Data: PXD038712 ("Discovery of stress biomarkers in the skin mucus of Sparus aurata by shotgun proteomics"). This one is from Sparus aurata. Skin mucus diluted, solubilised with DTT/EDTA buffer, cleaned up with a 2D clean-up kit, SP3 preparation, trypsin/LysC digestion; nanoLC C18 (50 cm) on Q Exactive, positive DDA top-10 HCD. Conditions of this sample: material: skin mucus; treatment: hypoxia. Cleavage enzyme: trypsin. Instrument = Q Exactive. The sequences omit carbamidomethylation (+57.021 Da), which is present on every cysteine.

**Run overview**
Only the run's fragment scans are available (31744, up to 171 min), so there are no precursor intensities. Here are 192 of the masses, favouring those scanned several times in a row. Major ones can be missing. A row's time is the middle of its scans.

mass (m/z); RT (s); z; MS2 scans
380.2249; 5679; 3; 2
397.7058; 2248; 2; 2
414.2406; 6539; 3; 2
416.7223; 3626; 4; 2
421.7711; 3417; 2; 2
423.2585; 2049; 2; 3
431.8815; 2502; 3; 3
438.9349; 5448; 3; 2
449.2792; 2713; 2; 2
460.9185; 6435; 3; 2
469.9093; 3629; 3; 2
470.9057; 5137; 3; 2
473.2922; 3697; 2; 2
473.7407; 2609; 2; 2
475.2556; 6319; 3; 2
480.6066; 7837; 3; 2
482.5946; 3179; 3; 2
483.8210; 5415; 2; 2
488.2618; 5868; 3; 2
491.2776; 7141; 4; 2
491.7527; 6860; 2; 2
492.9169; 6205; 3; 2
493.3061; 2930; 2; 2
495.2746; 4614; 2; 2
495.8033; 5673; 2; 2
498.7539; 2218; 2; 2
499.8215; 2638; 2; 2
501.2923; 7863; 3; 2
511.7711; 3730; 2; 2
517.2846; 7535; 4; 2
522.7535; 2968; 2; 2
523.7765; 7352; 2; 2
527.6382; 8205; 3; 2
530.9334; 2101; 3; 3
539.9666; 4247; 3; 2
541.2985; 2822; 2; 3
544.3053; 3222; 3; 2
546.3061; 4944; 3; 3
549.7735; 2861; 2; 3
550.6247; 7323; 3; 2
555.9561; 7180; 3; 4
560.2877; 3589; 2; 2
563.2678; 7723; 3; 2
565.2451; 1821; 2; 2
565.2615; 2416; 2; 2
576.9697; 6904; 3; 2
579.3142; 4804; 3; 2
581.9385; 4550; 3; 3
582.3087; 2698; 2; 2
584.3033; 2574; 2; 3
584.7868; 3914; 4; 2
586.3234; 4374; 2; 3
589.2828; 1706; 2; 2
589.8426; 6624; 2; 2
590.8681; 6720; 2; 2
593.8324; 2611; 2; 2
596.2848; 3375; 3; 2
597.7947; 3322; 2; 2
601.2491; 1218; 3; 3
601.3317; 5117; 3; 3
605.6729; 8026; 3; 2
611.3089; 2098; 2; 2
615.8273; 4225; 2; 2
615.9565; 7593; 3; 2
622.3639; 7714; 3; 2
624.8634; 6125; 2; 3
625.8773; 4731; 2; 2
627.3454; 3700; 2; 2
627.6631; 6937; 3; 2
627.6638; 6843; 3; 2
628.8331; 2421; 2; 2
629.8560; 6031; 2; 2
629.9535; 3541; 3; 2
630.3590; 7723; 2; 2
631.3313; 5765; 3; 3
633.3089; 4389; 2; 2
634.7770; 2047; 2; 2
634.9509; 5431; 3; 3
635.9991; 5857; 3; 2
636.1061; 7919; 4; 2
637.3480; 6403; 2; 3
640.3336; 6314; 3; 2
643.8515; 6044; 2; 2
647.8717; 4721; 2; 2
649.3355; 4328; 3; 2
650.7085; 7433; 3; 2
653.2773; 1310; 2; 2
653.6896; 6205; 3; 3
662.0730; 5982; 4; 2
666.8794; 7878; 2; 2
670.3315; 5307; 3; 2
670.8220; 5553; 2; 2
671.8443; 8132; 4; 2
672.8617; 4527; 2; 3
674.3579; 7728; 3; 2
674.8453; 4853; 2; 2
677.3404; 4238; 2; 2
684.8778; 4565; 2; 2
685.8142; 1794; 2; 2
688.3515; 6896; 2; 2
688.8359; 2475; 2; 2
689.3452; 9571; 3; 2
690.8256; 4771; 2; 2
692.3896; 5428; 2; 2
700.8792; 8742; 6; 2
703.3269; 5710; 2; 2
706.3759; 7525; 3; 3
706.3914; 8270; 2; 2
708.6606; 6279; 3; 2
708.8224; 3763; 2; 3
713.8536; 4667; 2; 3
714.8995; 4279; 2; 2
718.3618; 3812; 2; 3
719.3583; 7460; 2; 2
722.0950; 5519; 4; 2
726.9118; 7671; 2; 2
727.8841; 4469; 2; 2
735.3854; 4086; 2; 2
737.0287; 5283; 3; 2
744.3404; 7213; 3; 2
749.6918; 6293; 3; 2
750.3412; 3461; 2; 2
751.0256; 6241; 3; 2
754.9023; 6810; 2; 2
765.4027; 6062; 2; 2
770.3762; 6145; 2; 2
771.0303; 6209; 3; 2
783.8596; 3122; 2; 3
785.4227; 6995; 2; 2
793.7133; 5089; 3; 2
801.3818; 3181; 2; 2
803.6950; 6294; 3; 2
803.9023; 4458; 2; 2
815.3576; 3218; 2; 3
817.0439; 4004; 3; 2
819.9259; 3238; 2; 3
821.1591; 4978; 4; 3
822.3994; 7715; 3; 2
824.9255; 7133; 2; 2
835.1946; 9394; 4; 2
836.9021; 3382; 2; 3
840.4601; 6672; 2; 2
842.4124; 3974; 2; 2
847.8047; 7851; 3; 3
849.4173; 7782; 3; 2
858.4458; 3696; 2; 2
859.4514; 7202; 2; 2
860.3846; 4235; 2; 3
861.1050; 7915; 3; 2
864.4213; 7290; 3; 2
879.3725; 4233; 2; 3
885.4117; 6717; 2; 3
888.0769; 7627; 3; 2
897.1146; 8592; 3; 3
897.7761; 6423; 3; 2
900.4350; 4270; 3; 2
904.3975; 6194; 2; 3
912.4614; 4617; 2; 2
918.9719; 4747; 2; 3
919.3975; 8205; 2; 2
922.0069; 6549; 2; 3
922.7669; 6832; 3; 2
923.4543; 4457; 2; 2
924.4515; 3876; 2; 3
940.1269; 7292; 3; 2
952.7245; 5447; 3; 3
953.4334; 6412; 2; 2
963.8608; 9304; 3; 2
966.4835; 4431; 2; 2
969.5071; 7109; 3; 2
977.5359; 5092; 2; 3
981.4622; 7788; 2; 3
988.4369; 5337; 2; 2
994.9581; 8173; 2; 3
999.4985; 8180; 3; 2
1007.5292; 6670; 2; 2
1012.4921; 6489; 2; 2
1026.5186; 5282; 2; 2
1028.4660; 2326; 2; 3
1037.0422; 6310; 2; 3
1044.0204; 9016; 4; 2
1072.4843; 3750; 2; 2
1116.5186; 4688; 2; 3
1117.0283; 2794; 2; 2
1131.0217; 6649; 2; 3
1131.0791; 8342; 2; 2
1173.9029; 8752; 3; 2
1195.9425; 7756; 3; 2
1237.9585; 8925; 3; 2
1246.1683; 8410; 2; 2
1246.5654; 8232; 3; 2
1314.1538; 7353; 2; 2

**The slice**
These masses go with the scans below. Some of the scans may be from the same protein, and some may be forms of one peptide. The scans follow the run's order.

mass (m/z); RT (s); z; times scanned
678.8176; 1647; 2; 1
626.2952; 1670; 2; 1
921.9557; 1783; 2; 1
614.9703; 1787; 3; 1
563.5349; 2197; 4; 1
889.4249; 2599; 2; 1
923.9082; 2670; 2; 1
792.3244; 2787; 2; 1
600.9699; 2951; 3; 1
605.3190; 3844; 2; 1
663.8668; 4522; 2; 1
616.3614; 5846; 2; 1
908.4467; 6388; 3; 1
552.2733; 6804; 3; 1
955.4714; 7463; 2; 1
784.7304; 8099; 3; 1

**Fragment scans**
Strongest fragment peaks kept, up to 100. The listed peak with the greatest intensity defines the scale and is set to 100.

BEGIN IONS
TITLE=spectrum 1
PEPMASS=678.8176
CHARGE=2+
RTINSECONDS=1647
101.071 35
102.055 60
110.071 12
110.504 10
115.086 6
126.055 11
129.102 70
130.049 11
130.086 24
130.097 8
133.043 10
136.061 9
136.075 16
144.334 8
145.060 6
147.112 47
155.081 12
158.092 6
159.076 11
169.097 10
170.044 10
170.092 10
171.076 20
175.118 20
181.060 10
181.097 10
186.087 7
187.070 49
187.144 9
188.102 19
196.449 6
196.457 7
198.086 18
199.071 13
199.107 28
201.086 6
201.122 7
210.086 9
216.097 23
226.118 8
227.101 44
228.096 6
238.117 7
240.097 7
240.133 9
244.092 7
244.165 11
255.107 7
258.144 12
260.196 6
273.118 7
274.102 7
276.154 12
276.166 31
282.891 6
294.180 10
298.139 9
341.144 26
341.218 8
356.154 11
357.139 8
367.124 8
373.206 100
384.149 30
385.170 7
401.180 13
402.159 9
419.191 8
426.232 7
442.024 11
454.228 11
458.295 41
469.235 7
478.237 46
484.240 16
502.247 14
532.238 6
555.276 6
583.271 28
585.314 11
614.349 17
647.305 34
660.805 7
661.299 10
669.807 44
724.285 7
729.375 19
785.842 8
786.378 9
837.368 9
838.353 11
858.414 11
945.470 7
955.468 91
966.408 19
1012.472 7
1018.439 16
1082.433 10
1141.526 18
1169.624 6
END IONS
Putative peptide: QSGEPENLEPEK
Reliability: 99%
Close rivals: none found
Protein: Nucleotide triphosphate diphosphatase NUDT15 (NUDT15, A0A671Z074)
Peak assignments: 101.07 a1 | 102.06 E immonium | 129.10 y1-H2O | 130.09 y1-NH3 | 145.06 int(SG) | 147.11 y1 | 159.08 int(GE-CO) | 187.07 int(GE) | 188.10 a2 | 198.09 b2-H2O | 199.07 b2-NH3 | 199.11 int(EP-CO) | 216.10 b2 | 227.10 int(EP) | 244.09 int(EN) | 255.11 b3-H2O | 258.14 y2-H2O | 273.12 b3 | 274.10 int(SGE) | 276.15 y2 | 341.14 int(PEN) | 373.21 y3 | 384.15 b4-H2O | 402.16 b4 | 454.23 int(PENL) | 469.24 y8-H2O^2+ | 478.24 y8^2+ | 484.24 y4-H2O | 502.25 y4 | 583.27 int(PENLE) | 669.81 prec-H2O^2+ | 724.29 b7-H2O | 729.38 y6 | 837.37 b8-H2O | 838.35 b8-NH3 | 858.41 y7 | 955.47 y8 | 966.41 b9-H2O | 1141.53 y10

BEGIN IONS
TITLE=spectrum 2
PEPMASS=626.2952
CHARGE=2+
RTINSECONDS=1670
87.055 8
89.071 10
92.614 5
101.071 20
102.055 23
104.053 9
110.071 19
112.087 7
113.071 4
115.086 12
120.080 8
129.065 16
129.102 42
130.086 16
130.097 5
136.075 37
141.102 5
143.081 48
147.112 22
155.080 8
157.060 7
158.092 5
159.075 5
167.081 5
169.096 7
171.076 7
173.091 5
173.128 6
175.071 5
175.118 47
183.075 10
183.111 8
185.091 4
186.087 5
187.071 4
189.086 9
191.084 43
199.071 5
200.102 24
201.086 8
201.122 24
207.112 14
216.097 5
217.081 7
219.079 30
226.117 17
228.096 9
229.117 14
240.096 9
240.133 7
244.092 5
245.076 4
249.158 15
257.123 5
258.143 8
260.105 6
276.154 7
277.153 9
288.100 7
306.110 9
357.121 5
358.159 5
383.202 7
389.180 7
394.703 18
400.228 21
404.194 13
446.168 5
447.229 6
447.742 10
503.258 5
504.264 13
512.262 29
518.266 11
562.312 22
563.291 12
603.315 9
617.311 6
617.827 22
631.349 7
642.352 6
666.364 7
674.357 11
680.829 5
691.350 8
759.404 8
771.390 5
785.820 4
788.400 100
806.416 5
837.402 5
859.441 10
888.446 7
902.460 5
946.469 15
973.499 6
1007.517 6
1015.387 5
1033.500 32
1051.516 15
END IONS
Putative peptide: SMSSAPQYPQR
Reliability: 99%
Close rivals: none found
Protein: SWI/SNF related BAF chromatin remodeling complex subunit D2 (SMARCD2, A0A671UHL1)
Peak assignments: 101.07 Q immonium | 104.05 M immonium | 112.09 R-NH3 immonium | 136.08 Y immonium | 158.09 y1-NH3 | 175.12 y1 | 191.08 a2 | 219.08 b2 | 288.10 b3-H2O | 306.11 b3 | 383.20 y3-NH3 | 389.18 int(PQY) | 394.70 y6^2+ | 400.23 y3 | 446.17 b5-H2O | 563.29 y4 | 691.35 y5 | 788.40 y6 | 859.44 y7 | 946.47 y8 | 1033.50 y9

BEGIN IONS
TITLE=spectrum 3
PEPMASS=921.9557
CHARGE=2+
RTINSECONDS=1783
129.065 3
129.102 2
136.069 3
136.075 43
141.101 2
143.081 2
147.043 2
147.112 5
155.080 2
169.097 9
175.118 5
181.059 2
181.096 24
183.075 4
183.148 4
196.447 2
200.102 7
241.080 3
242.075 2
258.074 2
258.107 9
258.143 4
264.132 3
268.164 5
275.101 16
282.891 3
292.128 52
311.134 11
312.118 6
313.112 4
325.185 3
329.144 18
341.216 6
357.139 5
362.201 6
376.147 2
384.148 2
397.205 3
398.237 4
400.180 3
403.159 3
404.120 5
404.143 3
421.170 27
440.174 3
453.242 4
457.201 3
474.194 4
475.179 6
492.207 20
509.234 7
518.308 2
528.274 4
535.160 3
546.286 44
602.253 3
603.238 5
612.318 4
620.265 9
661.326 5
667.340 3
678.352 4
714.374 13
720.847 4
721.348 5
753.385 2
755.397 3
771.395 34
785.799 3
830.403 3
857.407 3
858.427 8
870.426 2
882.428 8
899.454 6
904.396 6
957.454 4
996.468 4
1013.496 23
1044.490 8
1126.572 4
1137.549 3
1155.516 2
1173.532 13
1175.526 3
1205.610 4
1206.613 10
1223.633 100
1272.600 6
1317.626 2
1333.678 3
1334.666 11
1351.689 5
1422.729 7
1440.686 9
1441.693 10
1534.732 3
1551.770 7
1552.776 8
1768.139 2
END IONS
Putative peptide: YQEAQPINQGPAPSSQK
Reliability: 99%
Close rivals: none found
Protein: Catenin delta 1 (CTNND1, A0A671YXH2)
Peak assignments: 129.10 y1-H2O | 136.08 Y immonium | 141.10 int(PA-CO) | 147.11 y1 | 155.08 int(GP) | 169.10 int(PA) | 200.10 int(AQ) | 258.11 int(QE) | 258.14 y2-NH3 | 264.13 a2 | 275.10 b2-NH3 | 292.13 b2 | 311.13 int(QEA-H2O) | 325.19 int(PIN) | 329.14 int(QEA) | 362.20 y3 | 400.18 int(PSSQ) | 403.16 b3-H2O | 404.14 b3-NH3 | 421.17 b3 | 453.24 int(QPIN) | 457.20 int(QEAQ) | 474.19 b4-H2O | 475.18 b4-NH3 | 492.21 b4 | 528.27 y5-H2O | 546.29 y5 | 602.25 b5-H2O | 603.24 b5-NH3 | 612.32 y12^2+ | 620.27 b5 | 667.34 y13-H2O^2+ | 714.37 y7 | 753.39 y8-H2O | 771.40 y8 | 830.40 b7 | 882.43 y9-NH3 | 899.45 y9 | 996.47 y10-NH3 | 1013.50 y10 | 1126.57 y11 | 1205.61 y12-H2O | 1206.61 y12-NH3 | 1223.63 y12 | 1333.68 y13-H2O | 1334.67 y13-NH3 | 1351.69 y13 | 1422.73 y14 | 1534.73 y15-NH3 | 1551.77 y15 | 1552.78 y15 isotope

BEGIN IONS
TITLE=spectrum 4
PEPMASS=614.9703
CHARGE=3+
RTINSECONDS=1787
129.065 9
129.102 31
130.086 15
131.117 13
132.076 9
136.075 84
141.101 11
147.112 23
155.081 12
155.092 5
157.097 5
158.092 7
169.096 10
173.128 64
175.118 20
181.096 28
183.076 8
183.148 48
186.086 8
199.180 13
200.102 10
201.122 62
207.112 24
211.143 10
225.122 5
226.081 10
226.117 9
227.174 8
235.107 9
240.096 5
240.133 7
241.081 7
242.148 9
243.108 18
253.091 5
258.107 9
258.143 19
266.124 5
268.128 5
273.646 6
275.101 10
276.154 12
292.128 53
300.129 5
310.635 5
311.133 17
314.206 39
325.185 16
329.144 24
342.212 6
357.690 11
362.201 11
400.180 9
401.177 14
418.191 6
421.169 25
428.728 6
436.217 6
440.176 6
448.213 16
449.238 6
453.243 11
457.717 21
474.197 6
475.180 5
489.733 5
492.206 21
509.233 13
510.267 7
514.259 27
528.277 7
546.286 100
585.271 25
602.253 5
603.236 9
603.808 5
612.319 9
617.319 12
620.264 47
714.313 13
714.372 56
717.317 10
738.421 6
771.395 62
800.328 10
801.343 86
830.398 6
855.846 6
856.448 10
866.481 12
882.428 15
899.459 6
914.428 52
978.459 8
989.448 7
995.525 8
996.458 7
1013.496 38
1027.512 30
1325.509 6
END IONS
Same neutral mass as scan 3, in a different charge state and at about the same time. Shared peaks include scan 3's y1, y3, y5, y7, y8, y9, y10 and y12^2+.
Putative peptide: YQEAQPINQGPAPSSQK
Reliability: 99%
Close rivals: none found
Protein: Catenin delta 1 (CTNND1, A0A671YXH2)
Peak assignments: 129.10 y1-H2O | 130.09 y1-NH3 | 136.08 Y immonium | 147.11 y1 | 225.12 y4^2+ | 226.12 int(GPA) | 258.14 y2-NH3 | 273.65 y5^2+ | 275.10 b2-NH3 | 292.13 b2 | 300.13 int(NQG) | 311.13 int(QEA-H2O) | 325.19 int(PIN) | 329.14 int(QEA) | 357.69 y7^2+ | 362.20 y3 | 400.18 int(PSSQ) | 421.17 b3 | 449.24 y4 | 453.24 int(QPIN) | 474.20 b4-H2O | 475.18 b4-NH3 | 492.21 b4 | 510.27 int(PINQG) | 528.28 y5-H2O | 546.29 y5 | 602.25 b5-H2O | 603.24 b5-NH3 | 603.81 y12-NH3^2+ | 612.32 y12^2+ | 617.32 y6 | 620.26 b5 | 714.37 y7 | 717.32 b6 | 771.40 y8 | 830.40 b7 | 882.43 y9-NH3 | 899.46 y9 | 1013.50 y10
Probably mixed in: SIIISEHGTDR, 2+, precursor 614.32. Ions: 175.12 y1 | 201.12 b2 | 314.21 b3 | 448.21 y4 | 585.27 y5 | 714.31 y6 | 801.34 y7 | 914.43 y8 | 1027.51 y9

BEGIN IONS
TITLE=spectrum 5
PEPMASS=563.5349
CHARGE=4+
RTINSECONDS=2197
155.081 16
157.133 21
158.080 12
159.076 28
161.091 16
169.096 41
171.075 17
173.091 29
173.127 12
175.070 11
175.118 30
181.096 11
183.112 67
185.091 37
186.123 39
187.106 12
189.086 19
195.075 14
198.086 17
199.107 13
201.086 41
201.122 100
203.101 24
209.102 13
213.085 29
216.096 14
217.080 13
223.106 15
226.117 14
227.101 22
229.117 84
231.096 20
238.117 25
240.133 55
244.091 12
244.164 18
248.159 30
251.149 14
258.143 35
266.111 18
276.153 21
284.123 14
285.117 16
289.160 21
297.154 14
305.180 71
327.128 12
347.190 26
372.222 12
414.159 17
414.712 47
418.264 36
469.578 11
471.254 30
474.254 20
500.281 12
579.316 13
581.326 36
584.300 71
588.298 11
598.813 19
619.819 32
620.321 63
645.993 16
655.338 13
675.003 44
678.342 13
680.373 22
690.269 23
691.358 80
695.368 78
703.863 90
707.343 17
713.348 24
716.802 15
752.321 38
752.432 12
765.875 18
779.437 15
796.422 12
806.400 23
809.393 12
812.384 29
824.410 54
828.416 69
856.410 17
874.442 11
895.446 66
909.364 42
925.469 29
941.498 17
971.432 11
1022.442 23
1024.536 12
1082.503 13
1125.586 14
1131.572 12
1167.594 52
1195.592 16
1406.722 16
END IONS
Putative peptide: LDSGGTEGKPAAPELHASSVAEK
Reliability: 99%
Close rivals: none found
Protein: Uncharacterized LOC115594137 (si:dkey-250d21.1, A0A671VPK0)
Peak assignments: 198.09 int(GGT-H2O) | 201.12 a2 | 216.10 int(GGT) | 229.12 b2 | 240.13 int(PAA) | 258.14 y2-H2O | 276.15 y2 | 347.19 y3 | 414.71 y8^2+ | 469.58 y14^3+ | 471.25 y9^2+ | 584.30 y11^2+ | 619.82 y12^2+ | 620.32 y6 | 645.99 y20^3+ | 655.34 y13^2+ | 675.00 y21^3+ | 691.36 y7 | 703.86 y14^2+ | 713.35 y22^3+ | 796.42 y16^2+ | 828.42 y8 | 941.50 y9 | 1167.59 y11 | 1406.72 y14

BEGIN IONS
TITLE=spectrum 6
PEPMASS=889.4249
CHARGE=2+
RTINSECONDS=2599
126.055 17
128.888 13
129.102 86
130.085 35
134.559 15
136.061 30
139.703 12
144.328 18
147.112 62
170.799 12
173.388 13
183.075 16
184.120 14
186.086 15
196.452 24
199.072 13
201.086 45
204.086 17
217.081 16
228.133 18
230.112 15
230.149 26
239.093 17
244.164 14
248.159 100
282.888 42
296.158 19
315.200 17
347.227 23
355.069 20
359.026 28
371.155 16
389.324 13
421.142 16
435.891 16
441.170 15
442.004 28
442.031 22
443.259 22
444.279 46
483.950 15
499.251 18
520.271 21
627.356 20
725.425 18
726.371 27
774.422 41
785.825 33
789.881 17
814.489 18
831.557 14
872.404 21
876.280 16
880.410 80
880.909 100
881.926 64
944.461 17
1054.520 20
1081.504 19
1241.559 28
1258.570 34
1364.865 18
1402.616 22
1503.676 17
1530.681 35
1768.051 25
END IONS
Putative peptide: EALNAVDREMESGQTK
Reliability: 90%
Close rivals: none found
Protein: RING-type E3 ubiquitin transferase (trim25, A0A671TF56)
Peak assignments: 129.10 y1-H2O | 130.09 y1-NH3 | 147.11 y1 | 183.08 b2-H2O | 201.09 b2 | 230.15 y2-H2O | 248.16 y2 | 296.16 b3-H2O | 499.25 b5 | 520.27 y5 | 880.41 prec-H2O^2+ | 880.91 prec-NH3^2+ | 1258.57 b11 | 1402.62 b13 | 1530.68 b14

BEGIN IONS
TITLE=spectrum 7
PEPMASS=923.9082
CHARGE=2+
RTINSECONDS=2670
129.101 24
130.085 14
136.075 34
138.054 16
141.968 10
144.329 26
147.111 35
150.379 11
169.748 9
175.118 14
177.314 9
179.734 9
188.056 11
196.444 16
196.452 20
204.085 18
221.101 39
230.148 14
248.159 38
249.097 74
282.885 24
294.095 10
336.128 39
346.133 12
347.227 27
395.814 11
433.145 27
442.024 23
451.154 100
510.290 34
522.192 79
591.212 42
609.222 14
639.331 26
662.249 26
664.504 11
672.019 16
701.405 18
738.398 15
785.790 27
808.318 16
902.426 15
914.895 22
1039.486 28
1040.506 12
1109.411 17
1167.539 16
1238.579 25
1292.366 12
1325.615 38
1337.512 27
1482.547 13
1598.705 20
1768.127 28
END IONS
Putative peptide: [-17.0265]-QHSDASAQDGEVEYVTK
Reliability: 99%
Close rivals: none found
Protein: Uncharacterized LOC115594137 (si:dkey-250d21.1, A0A671VPK0)
Peak assignments: 129.10 y1-H2O | 130.09 y1-NH3 | 136.08 Y immonium | 147.11 y1 | 221.10 a2 | 230.15 y2-H2O | 248.16 y2 | 249.10 b2 | 336.13 b3 | 347.23 y3 | 433.15 b4-H2O | 451.15 b4 | 510.29 y4 | 522.19 b5 | 591.21 b6-H2O | 609.22 b6 | 639.33 y5 | 662.25 b7-H2O | 738.40 y6 | 808.32 b8 | 914.90 prec-H2O^2+ | 1039.49 y9 | 1109.41 b11 | 1167.54 y10 | 1238.58 y11 | 1325.62 y12 | 1337.51 b13 | 1598.71 y15

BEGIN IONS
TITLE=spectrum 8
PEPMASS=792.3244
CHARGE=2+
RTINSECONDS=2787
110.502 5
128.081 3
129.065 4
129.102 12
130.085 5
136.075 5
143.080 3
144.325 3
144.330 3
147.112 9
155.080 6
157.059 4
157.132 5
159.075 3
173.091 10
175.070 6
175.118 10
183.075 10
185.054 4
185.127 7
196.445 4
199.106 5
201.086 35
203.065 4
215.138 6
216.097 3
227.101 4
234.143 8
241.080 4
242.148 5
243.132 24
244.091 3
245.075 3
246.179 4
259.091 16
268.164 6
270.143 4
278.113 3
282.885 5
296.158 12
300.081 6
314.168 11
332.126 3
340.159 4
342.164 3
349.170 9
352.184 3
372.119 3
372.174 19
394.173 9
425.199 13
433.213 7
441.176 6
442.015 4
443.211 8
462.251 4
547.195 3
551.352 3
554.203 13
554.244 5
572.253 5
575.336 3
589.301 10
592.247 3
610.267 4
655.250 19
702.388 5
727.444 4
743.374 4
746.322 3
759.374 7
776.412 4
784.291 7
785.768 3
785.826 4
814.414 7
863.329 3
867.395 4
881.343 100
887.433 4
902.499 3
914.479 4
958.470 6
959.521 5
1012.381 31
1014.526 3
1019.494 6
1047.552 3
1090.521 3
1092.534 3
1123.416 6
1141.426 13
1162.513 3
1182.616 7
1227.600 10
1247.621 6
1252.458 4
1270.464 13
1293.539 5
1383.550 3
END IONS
Putative peptide: EALEEMPETCCSK
Reliability: 99%
Close rivals: none found
Protein: Uncharacterized LOC115594137 (si:dkey-250d21.1, A0A671VPK0)
Peak assignments: 129.10 y1-H2O | 130.09 y1-NH3 | 147.11 y1 | 157.13 int(AL-CO) | 173.09 a2 | 183.08 b2-H2O | 185.13 int(AL) | 199.11 int(PE-CO) | 201.09 b2 | 215.14 int(LE-CO) | 227.10 int(PE) | 234.14 y2 | 241.08 int(EE-H2O) | 243.13 int(LE) | 259.09 int(EE) | 296.16 b3-H2O | 314.17 b3 | 372.17 int(LEE) | 394.17 y3 | 425.20 b4-H2O | 441.18 y7^2+ | 443.21 b4 | 554.20 y4 | 554.24 b5-H2O | 572.25 b5 | 655.25 y5 | 784.29 y6 | 863.33 y7-H2O | 881.34 y7 | 1012.38 y8 | 1123.42 y9-H2O | 1141.43 y9 | 1252.46 y10-H2O | 1270.46 y10 | 1383.55 y11
Probably mixed in: DSDSSANENSLLDSK, 2+, precursor 791.35. Ions: 203.07 b2 | 349.17 y3 | 462.25 y4 | 575.34 y5 | 776.41 y7 | 1019.49 y9

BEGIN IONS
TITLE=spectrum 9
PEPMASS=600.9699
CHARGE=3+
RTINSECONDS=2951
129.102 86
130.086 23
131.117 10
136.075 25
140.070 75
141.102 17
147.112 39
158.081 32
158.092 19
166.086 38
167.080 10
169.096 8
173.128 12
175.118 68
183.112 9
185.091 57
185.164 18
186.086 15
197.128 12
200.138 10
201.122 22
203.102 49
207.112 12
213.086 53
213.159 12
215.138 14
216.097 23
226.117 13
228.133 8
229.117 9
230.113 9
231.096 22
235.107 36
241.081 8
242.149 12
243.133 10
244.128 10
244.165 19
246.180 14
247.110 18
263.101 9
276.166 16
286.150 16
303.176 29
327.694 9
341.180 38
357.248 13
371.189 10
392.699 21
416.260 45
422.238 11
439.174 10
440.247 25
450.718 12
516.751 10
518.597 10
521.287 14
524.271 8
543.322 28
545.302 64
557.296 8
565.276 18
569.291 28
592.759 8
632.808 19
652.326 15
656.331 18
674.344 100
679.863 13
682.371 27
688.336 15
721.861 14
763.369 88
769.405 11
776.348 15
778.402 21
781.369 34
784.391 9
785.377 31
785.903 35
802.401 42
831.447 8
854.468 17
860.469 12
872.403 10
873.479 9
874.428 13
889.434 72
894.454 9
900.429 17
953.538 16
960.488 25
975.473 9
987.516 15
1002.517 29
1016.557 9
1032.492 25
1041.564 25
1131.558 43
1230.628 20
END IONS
Putative peptide: ETPDKVELSQEELQR
Reliability: 99%
Close rivals: none found
Protein: Periodic tryptophan protein 1 homolog (PWP1, A0A671UJ54)
Peak assignments: 158.09 y1-NH3 | 175.12 y1 | 203.10 a2 | 213.09 b2-H2O | 231.10 b2 | 286.15 y2-NH3 | 303.18 y2 | 341.18 int(PDK) | 371.19 int(ELQ) | 392.70 y6-H2O^2+ | 416.26 y3 | 440.25 int(PDKV) | 524.27 y13^3+ | 545.30 y4 | 569.29 int(PDKVE) | 652.33 b6-H2O | 656.33 y5-H2O | 674.34 y5 | 679.86 y11^2+ | 682.37 int(PDKVEL) | 781.37 b7-H2O | 784.39 y6-H2O | 785.38 y6-NH3 | 785.90 y13^2+ | 802.40 y6 | 872.40 y7-NH3 | 889.43 y7 | 894.45 b8-H2O | 1002.52 y8 | 1131.56 y9 | 1230.63 y10

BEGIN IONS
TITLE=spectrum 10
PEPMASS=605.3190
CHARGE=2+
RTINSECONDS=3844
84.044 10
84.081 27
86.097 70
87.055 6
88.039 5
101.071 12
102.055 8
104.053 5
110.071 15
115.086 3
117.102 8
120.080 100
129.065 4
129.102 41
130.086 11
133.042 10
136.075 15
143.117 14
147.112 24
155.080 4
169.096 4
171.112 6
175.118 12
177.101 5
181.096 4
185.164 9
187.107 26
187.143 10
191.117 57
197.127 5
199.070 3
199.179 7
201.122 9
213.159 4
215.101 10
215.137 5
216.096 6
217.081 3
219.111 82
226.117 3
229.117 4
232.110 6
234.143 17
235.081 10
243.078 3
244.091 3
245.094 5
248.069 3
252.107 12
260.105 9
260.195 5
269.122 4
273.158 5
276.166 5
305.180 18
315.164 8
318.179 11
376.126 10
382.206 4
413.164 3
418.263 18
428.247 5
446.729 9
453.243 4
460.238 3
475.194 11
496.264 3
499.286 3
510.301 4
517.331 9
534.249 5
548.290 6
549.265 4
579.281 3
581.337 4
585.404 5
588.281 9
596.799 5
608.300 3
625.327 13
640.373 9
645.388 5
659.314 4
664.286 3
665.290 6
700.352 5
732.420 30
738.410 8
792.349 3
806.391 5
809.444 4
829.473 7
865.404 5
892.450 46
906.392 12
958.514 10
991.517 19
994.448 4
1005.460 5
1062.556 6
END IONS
Putative peptide: FAVCSQVLASK
Reliability: 99%
Close rivals: none found
Protein: RING-type E3 ubiquitin transferase (trim25, A0A671TF56)
Peak assignments: 84.04 Q-NH3 immonium | 84.08 K-NH3 immonium | 86.10 L/I immonium | 101.07 Q immonium | 120.08 F immonium | 129.10 y1-H2O | 130.09 y1-NH3 | 133.04 C(cam) immonium | 143.12 int(AV-CO) | 147.11 y1 | 171.11 int(AV) | 185.16 int(VL-CO) | 191.12 a2 | 213.16 int(VL) | 216.10 int(SQ) | 219.11 b2 | 232.11 int(VC-CO) | 234.14 y2 | 248.07 int(CS) | 260.11 int(VC) | 305.18 y3 | 315.16 int(SQV) | 318.18 b3 | 376.13 int(CSQ) | 418.26 y4 | 428.25 int(SQVL) | 446.73 y8^2+ | 475.19 int(VCSQ) | 496.26 y9^2+ | 517.33 y5 | 596.80 prec-NH3^2+ | 645.39 y6 | 732.42 y7 | 892.45 y8 | 991.52 y9 | 1062.56 y10
Probably mixed in: DVESLMSEGNK, 2+, precursor 604.78. Ions: 215.10 b2 | 534.25 y5 | 665.29 y6 | 865.40 y8 | 994.45 y9

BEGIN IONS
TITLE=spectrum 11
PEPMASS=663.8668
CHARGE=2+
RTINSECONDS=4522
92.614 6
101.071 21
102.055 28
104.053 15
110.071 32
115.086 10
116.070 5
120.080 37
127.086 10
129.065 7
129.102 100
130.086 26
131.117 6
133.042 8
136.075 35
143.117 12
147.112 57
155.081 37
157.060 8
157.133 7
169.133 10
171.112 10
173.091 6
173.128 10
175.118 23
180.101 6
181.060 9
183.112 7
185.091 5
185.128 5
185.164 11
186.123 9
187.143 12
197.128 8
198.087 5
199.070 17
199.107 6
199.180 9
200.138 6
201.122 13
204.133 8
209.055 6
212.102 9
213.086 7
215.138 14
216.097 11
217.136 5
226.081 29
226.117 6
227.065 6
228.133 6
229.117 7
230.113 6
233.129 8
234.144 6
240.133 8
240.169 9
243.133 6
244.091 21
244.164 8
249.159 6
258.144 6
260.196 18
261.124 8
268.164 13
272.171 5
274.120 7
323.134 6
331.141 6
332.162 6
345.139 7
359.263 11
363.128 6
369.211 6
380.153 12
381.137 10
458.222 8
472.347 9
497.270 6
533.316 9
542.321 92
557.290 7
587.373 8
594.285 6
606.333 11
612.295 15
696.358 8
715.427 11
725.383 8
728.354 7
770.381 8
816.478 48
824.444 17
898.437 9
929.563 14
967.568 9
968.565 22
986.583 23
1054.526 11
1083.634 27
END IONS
Putative peptide: ENPGLTQDIVIK
Reliability: 99%
Close rivals: none found
Protein: Programmed cell death 10a (PDCD10, A0A671Y9F4)
Peak assignments: 101.07 Q immonium | 102.06 a1 | 129.10 y1-H2O | 130.09 y1-NH3 | 147.11 y1 | 216.10 a2 | 226.08 b2-H2O | 227.07 b2-NH3 | 244.09 b2 | 260.20 y2 | 268.16 int(PGL) | 323.13 b3-H2O | 345.14 int(TQD) | 359.26 y3 | 369.21 int(PGLT) | 380.15 b4-H2O | 381.14 b4-NH3 | 458.22 int(LTQD) | 472.35 y4 | 497.27 int(PGLTQ) | 533.32 y10-H2O^2+ | 542.32 y10^2+ | 587.37 y5 | 594.29 b6-H2O | 612.30 b6 | 715.43 y6 | 816.48 y7 | 929.56 y8 | 968.57 y9-H2O | 986.58 y9 | 1083.63 y10

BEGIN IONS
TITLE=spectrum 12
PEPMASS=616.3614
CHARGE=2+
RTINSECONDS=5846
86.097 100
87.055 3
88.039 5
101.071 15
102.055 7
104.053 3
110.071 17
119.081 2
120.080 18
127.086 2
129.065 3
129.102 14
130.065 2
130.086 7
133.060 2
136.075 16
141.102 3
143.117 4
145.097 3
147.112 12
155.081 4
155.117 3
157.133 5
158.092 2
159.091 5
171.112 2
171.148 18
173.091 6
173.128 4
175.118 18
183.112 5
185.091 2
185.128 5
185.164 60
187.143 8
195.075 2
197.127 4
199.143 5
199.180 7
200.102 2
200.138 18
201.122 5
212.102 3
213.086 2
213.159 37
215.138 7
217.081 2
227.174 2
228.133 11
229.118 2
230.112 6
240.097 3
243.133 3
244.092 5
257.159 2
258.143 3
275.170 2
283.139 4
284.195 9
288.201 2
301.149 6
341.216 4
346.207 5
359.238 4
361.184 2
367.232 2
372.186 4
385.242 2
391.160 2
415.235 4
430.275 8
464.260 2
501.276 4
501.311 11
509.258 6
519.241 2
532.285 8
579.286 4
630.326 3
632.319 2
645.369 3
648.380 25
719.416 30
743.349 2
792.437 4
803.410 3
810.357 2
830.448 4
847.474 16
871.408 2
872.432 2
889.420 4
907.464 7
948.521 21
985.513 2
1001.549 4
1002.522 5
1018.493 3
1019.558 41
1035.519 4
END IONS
Putative peptide: VIATQAFAAALR
Reliability: 99%
Close rivals: none found
Protein: RING-type E3 ubiquitin transferase (trim25, A0A671TF56)
Peak assignments: 86.10 L/I immonium | 101.07 Q immonium | 120.08 F immonium | 145.10 int(AT-CO) | 155.08 int(AT-H2O) | 157.13 int(IA-CO) | 158.09 y1-NH3 | 173.09 int(AT) | 175.12 y1 | 185.13 int(IA) | 185.16 a2 | 200.10 int(QA) | 212.10 int(TQ-H2O) | 213.16 b2 | 230.11 int(TQ) | 283.14 int(ATQ-H2O) | 284.20 b3 | 288.20 y2 | 301.15 int(ATQ) | 359.24 y3 | 361.18 int(AFAA) | 367.23 b4-H2O | 372.19 int(ATQA) | 385.24 b4 | 430.28 y4 | 501.28 y10-H2O^2+ | 501.31 y5 | 648.38 y6 | 719.42 y7 | 830.45 y8-NH3 | 847.47 y8 | 948.52 y9 | 1001.55 y10-H2O | 1019.56 y10
Probably mixed in: VVQDFLWAQK, 2+, precursor 617.34. Ions: 147.11 y1 | 199.14 b2 | 275.17 y2 | 346.21 y3 | 532.29 y4 | 645.37 y5 | 792.44 y6 | 907.46 y7 | 1035.52 y8

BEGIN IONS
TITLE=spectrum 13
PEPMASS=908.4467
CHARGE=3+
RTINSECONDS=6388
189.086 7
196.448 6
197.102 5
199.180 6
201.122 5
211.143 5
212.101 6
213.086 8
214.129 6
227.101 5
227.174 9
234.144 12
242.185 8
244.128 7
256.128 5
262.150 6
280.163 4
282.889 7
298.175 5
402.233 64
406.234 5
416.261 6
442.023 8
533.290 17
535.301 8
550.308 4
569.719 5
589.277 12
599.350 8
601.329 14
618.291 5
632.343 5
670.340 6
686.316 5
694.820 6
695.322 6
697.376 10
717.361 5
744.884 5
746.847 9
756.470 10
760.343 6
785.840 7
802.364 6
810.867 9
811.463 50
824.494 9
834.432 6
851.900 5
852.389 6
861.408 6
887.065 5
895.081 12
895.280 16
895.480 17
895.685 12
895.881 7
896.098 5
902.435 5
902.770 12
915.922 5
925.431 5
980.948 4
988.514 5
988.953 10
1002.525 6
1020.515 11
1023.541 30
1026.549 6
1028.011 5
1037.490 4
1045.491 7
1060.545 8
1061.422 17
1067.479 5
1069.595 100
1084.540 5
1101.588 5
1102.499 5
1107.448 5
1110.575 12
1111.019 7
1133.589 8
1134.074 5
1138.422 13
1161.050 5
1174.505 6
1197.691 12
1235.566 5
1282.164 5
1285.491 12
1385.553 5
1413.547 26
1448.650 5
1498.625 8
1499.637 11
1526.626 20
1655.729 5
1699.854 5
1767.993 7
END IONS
Putative peptide: DTDQYERDDFQIKPTDNLILAGR
Reliability: 90%
Close rivals: none found
Protein: Periodic tryptophan protein 1 homolog (PWP1, A0A671UJ54)
Peak assignments: 189.09 a2 | 214.13 y2-H2O | 416.26 y4 | 535.30 y10^2+ | 569.72 b9^2+ | 599.35 y11^2+ | 756.47 y7 | 902.44 prec-H2O^3+ | 902.77 prec-NH3^3+ | 1069.60 y10 | 1138.42 b9 | 1197.69 y11 | 1285.49 b10 | 1385.55 a11 | 1413.55 b11 | 1526.63 b12
Probably mixed in: ASPSLVLRPSQSCNLSPDPLPIESR, 3+, precursor 907.48. Ions: 256.13 b3 | 262.15 y2 | 601.33 y5 | 811.46 y7 | 824.49 b8 | 1023.54 y9 | 1110.58 y10

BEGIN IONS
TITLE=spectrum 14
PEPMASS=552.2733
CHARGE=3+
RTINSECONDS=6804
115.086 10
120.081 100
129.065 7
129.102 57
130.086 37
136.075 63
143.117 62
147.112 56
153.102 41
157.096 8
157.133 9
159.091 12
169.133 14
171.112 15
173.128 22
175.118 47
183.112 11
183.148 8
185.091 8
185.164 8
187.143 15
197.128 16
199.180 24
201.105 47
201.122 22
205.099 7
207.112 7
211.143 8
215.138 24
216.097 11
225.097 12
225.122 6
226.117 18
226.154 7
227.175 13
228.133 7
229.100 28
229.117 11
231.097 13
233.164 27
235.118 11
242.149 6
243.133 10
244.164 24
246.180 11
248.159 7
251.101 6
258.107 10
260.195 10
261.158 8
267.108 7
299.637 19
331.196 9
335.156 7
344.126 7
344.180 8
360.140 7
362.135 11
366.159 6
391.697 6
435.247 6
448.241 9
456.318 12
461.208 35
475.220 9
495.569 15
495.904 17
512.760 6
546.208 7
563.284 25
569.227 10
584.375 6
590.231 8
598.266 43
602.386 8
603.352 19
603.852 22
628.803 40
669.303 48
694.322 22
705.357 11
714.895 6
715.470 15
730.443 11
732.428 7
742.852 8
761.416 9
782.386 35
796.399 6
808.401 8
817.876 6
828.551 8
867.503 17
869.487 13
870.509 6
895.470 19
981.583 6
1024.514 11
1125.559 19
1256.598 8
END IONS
Putative peptide: GLPMMTELLAHGNDR
Reliability: 99%
Close rivals: none found
Protein: Catenin delta 1 (CTNND1, A0A671YXH2)
Peak assignments: 143.12 a2 | 153.10 b2-H2O | 171.11 b2 | 175.12 y1 | 299.64 y5^2+ | 335.16 y6^2+ | 344.13 int(MTE-H2O) | 344.18 int(TEL) | 360.14 int(PMM) | 362.14 int(MTE) | 391.70 y7^2+ | 448.24 y8^2+ | 461.21 y4 | 475.22 int(MTEL) | 495.57 y13^3+ | 495.90 y13^3+ isotope | 512.76 y9^2+ | 563.28 y10^2+ | 590.23 int(PMMTE) | 598.27 y5 | 628.80 y11^2+ | 669.30 y6 | 694.32 y12^2+ | 742.85 y13^2+ | 782.39 y7 | 895.47 y8 | 1024.51 y9 | 1125.56 y10 | 1256.60 y11

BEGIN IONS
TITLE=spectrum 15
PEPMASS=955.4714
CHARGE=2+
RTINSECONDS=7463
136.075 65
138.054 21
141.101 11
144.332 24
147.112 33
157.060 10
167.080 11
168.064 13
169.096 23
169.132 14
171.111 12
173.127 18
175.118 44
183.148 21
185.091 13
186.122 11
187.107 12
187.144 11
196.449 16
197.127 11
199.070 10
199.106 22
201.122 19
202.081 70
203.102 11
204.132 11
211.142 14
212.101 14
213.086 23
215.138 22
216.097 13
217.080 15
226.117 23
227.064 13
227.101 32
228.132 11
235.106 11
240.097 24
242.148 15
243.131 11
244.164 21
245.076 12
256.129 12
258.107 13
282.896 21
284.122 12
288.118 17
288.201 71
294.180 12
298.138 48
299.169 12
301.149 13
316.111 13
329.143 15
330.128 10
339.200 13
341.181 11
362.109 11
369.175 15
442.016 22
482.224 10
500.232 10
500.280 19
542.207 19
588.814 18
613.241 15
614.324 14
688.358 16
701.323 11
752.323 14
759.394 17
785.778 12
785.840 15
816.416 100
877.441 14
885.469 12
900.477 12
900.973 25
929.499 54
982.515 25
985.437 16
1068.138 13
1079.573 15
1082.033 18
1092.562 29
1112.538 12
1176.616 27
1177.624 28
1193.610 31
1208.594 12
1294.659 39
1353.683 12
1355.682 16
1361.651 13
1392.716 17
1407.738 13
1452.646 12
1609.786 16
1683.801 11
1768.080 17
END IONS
Putative peptide: SNVSDLTTYLGASTPDLR
Reliability: 90%
Close rivals: none found
Protein: Sulfiredoxin-1 (SRXN1, A0A671U629)
Peak assignments: 136.08 Y immonium | 175.12 y1 | 202.08 b2 | 216.10 int(GAS) | 242.15 int(LGA) | 284.12 b3-NH3 | 288.20 y2 | 301.15 b3 | 500.28 y4 | 688.36 y6 | 759.39 y7 | 816.42 y8 | 929.50 y9 | 1092.56 y10 | 1193.61 y11 | 1294.66 y12 | 1407.74 y13 | 1609.79 y15

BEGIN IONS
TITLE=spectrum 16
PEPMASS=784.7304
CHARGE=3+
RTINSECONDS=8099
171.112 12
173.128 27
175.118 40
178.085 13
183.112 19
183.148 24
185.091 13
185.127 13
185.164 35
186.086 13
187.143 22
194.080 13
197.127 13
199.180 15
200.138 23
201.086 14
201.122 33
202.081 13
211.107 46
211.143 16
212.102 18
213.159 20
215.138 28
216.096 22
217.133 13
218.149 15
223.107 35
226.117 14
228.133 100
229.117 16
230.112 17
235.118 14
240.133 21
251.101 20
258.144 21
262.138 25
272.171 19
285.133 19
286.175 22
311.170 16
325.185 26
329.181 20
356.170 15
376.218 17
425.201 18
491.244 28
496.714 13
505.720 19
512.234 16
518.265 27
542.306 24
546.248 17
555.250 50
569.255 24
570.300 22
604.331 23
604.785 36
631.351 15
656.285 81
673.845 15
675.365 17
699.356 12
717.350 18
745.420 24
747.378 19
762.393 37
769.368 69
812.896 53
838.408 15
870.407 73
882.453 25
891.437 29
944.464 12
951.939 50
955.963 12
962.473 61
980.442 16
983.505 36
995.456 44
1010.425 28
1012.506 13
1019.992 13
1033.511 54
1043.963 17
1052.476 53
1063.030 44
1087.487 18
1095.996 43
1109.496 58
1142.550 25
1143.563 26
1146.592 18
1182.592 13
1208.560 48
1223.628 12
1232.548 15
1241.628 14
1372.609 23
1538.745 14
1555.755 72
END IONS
Putative peptide: VQTLAFHPFEAQTLISGSYDK
Reliability: 99%
Close rivals: none found
Protein: Periodic tryptophan protein 1 homolog (PWP1, A0A671UJ54)
Peak assignments: 200.14 a2 | 211.11 b2-NH3 | 228.13 b2 | 240.13 int(ISG-H2O) | 258.14 int(ISG) | 262.14 y2 | 285.13 y5^2+ | 286.18 int(TLA) | 311.17 b3-H2O | 329.18 b3 | 356.17 int(AFH) | 425.20 y3 | 512.23 y4 | 569.26 y5 | 656.29 y6 | 769.37 y7 | 882.45 y8 | 955.96 y17^2+ | 983.51 y9 | 1012.51 y18^2+ | 1063.03 y19^2+ | 1182.59 y11 | 1241.63 b11 | 1555.76 y14
Probably mixed in: TPNAHTDSWVVIAAESAIDTQK, 3+, precursor 785.39. Ions: 376.22 y3 | 491.24 y4 | 604.33 y5 | 675.37 y6 | 762.39 y7 | 891.44 y8 | 962.47 y9 | 1010.43 b9 | 1033.51 y10 | 1109.50 b10 | 1146.59 y11 | 1208.56 b11

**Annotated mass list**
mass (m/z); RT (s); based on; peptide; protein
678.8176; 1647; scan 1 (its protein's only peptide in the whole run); QSGEPENLEPEK; NUDT15 (rests on one peptide)
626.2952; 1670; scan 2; SMSSAPQYPQR; SMARCD2
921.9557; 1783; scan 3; YQEAQPINQGPAPSSQK; CTNND1
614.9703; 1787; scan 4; YQEAQPINQGPAPSSQK; CTNND1
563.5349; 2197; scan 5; LDSGGTEGKPAAPELHASSVAEK; si:dkey-250d21.1
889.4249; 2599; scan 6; EALNAVDREMESGQTK; trim25
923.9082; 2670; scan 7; [-17.0265]-QHSDASAQDGEVEYVTK; si:dkey-250d21.1
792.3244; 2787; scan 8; EALEEMPETCCSK; si:dkey-250d21.1
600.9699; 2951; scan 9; ETPDKVELSQEELQR; PWP1
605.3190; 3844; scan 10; FAVCSQVLASK; trim25
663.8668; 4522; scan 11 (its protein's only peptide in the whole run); ENPGLTQDIVIK; PDCD10 (rests on one peptide)
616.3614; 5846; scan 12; VIATQAFAAALR; trim25
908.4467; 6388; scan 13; DTDQYERDDFQIKPTDNLILAGR; PWP1
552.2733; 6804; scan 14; GLPMMTELLAHGNDR; CTNND1
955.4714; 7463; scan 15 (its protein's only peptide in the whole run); SNVSDLTTYLGASTPDLR; SRXN1 (rests on one peptide)
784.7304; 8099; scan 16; VQTLAFHPFEAQTLISGSYDK; PWP1

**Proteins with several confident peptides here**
- Scans 3, 4 and 14: 2 peptides of Catenin delta 1 (CTNND1, A0A671YXH2). These scans cover residues 582-598 and 687-701 of its 917 residues.
- Scans 5, 7 and 8: 3 peptides of Uncharacterized LOC115594137 (si:dkey-250d21.1, A0A671VPK0). These scans cover residues 789-805, 1606-1618 and 1943-1965 of its 2448 residues.
- Scans 6, 10 and 12: 3 peptides of RING-type E3 ubiquitin transferase (trim25, A0A671TF56). These scans cover residues 255-270, 331-342 and 476-486 of its 612 residues.
- Scans 9, 13 and 16: 3 peptides of Periodic tryptophan protein 1 homolog (PWP1, A0A671UJ54). These scans cover residues 18-32, 127-149 and 299-319 of its 494 residues.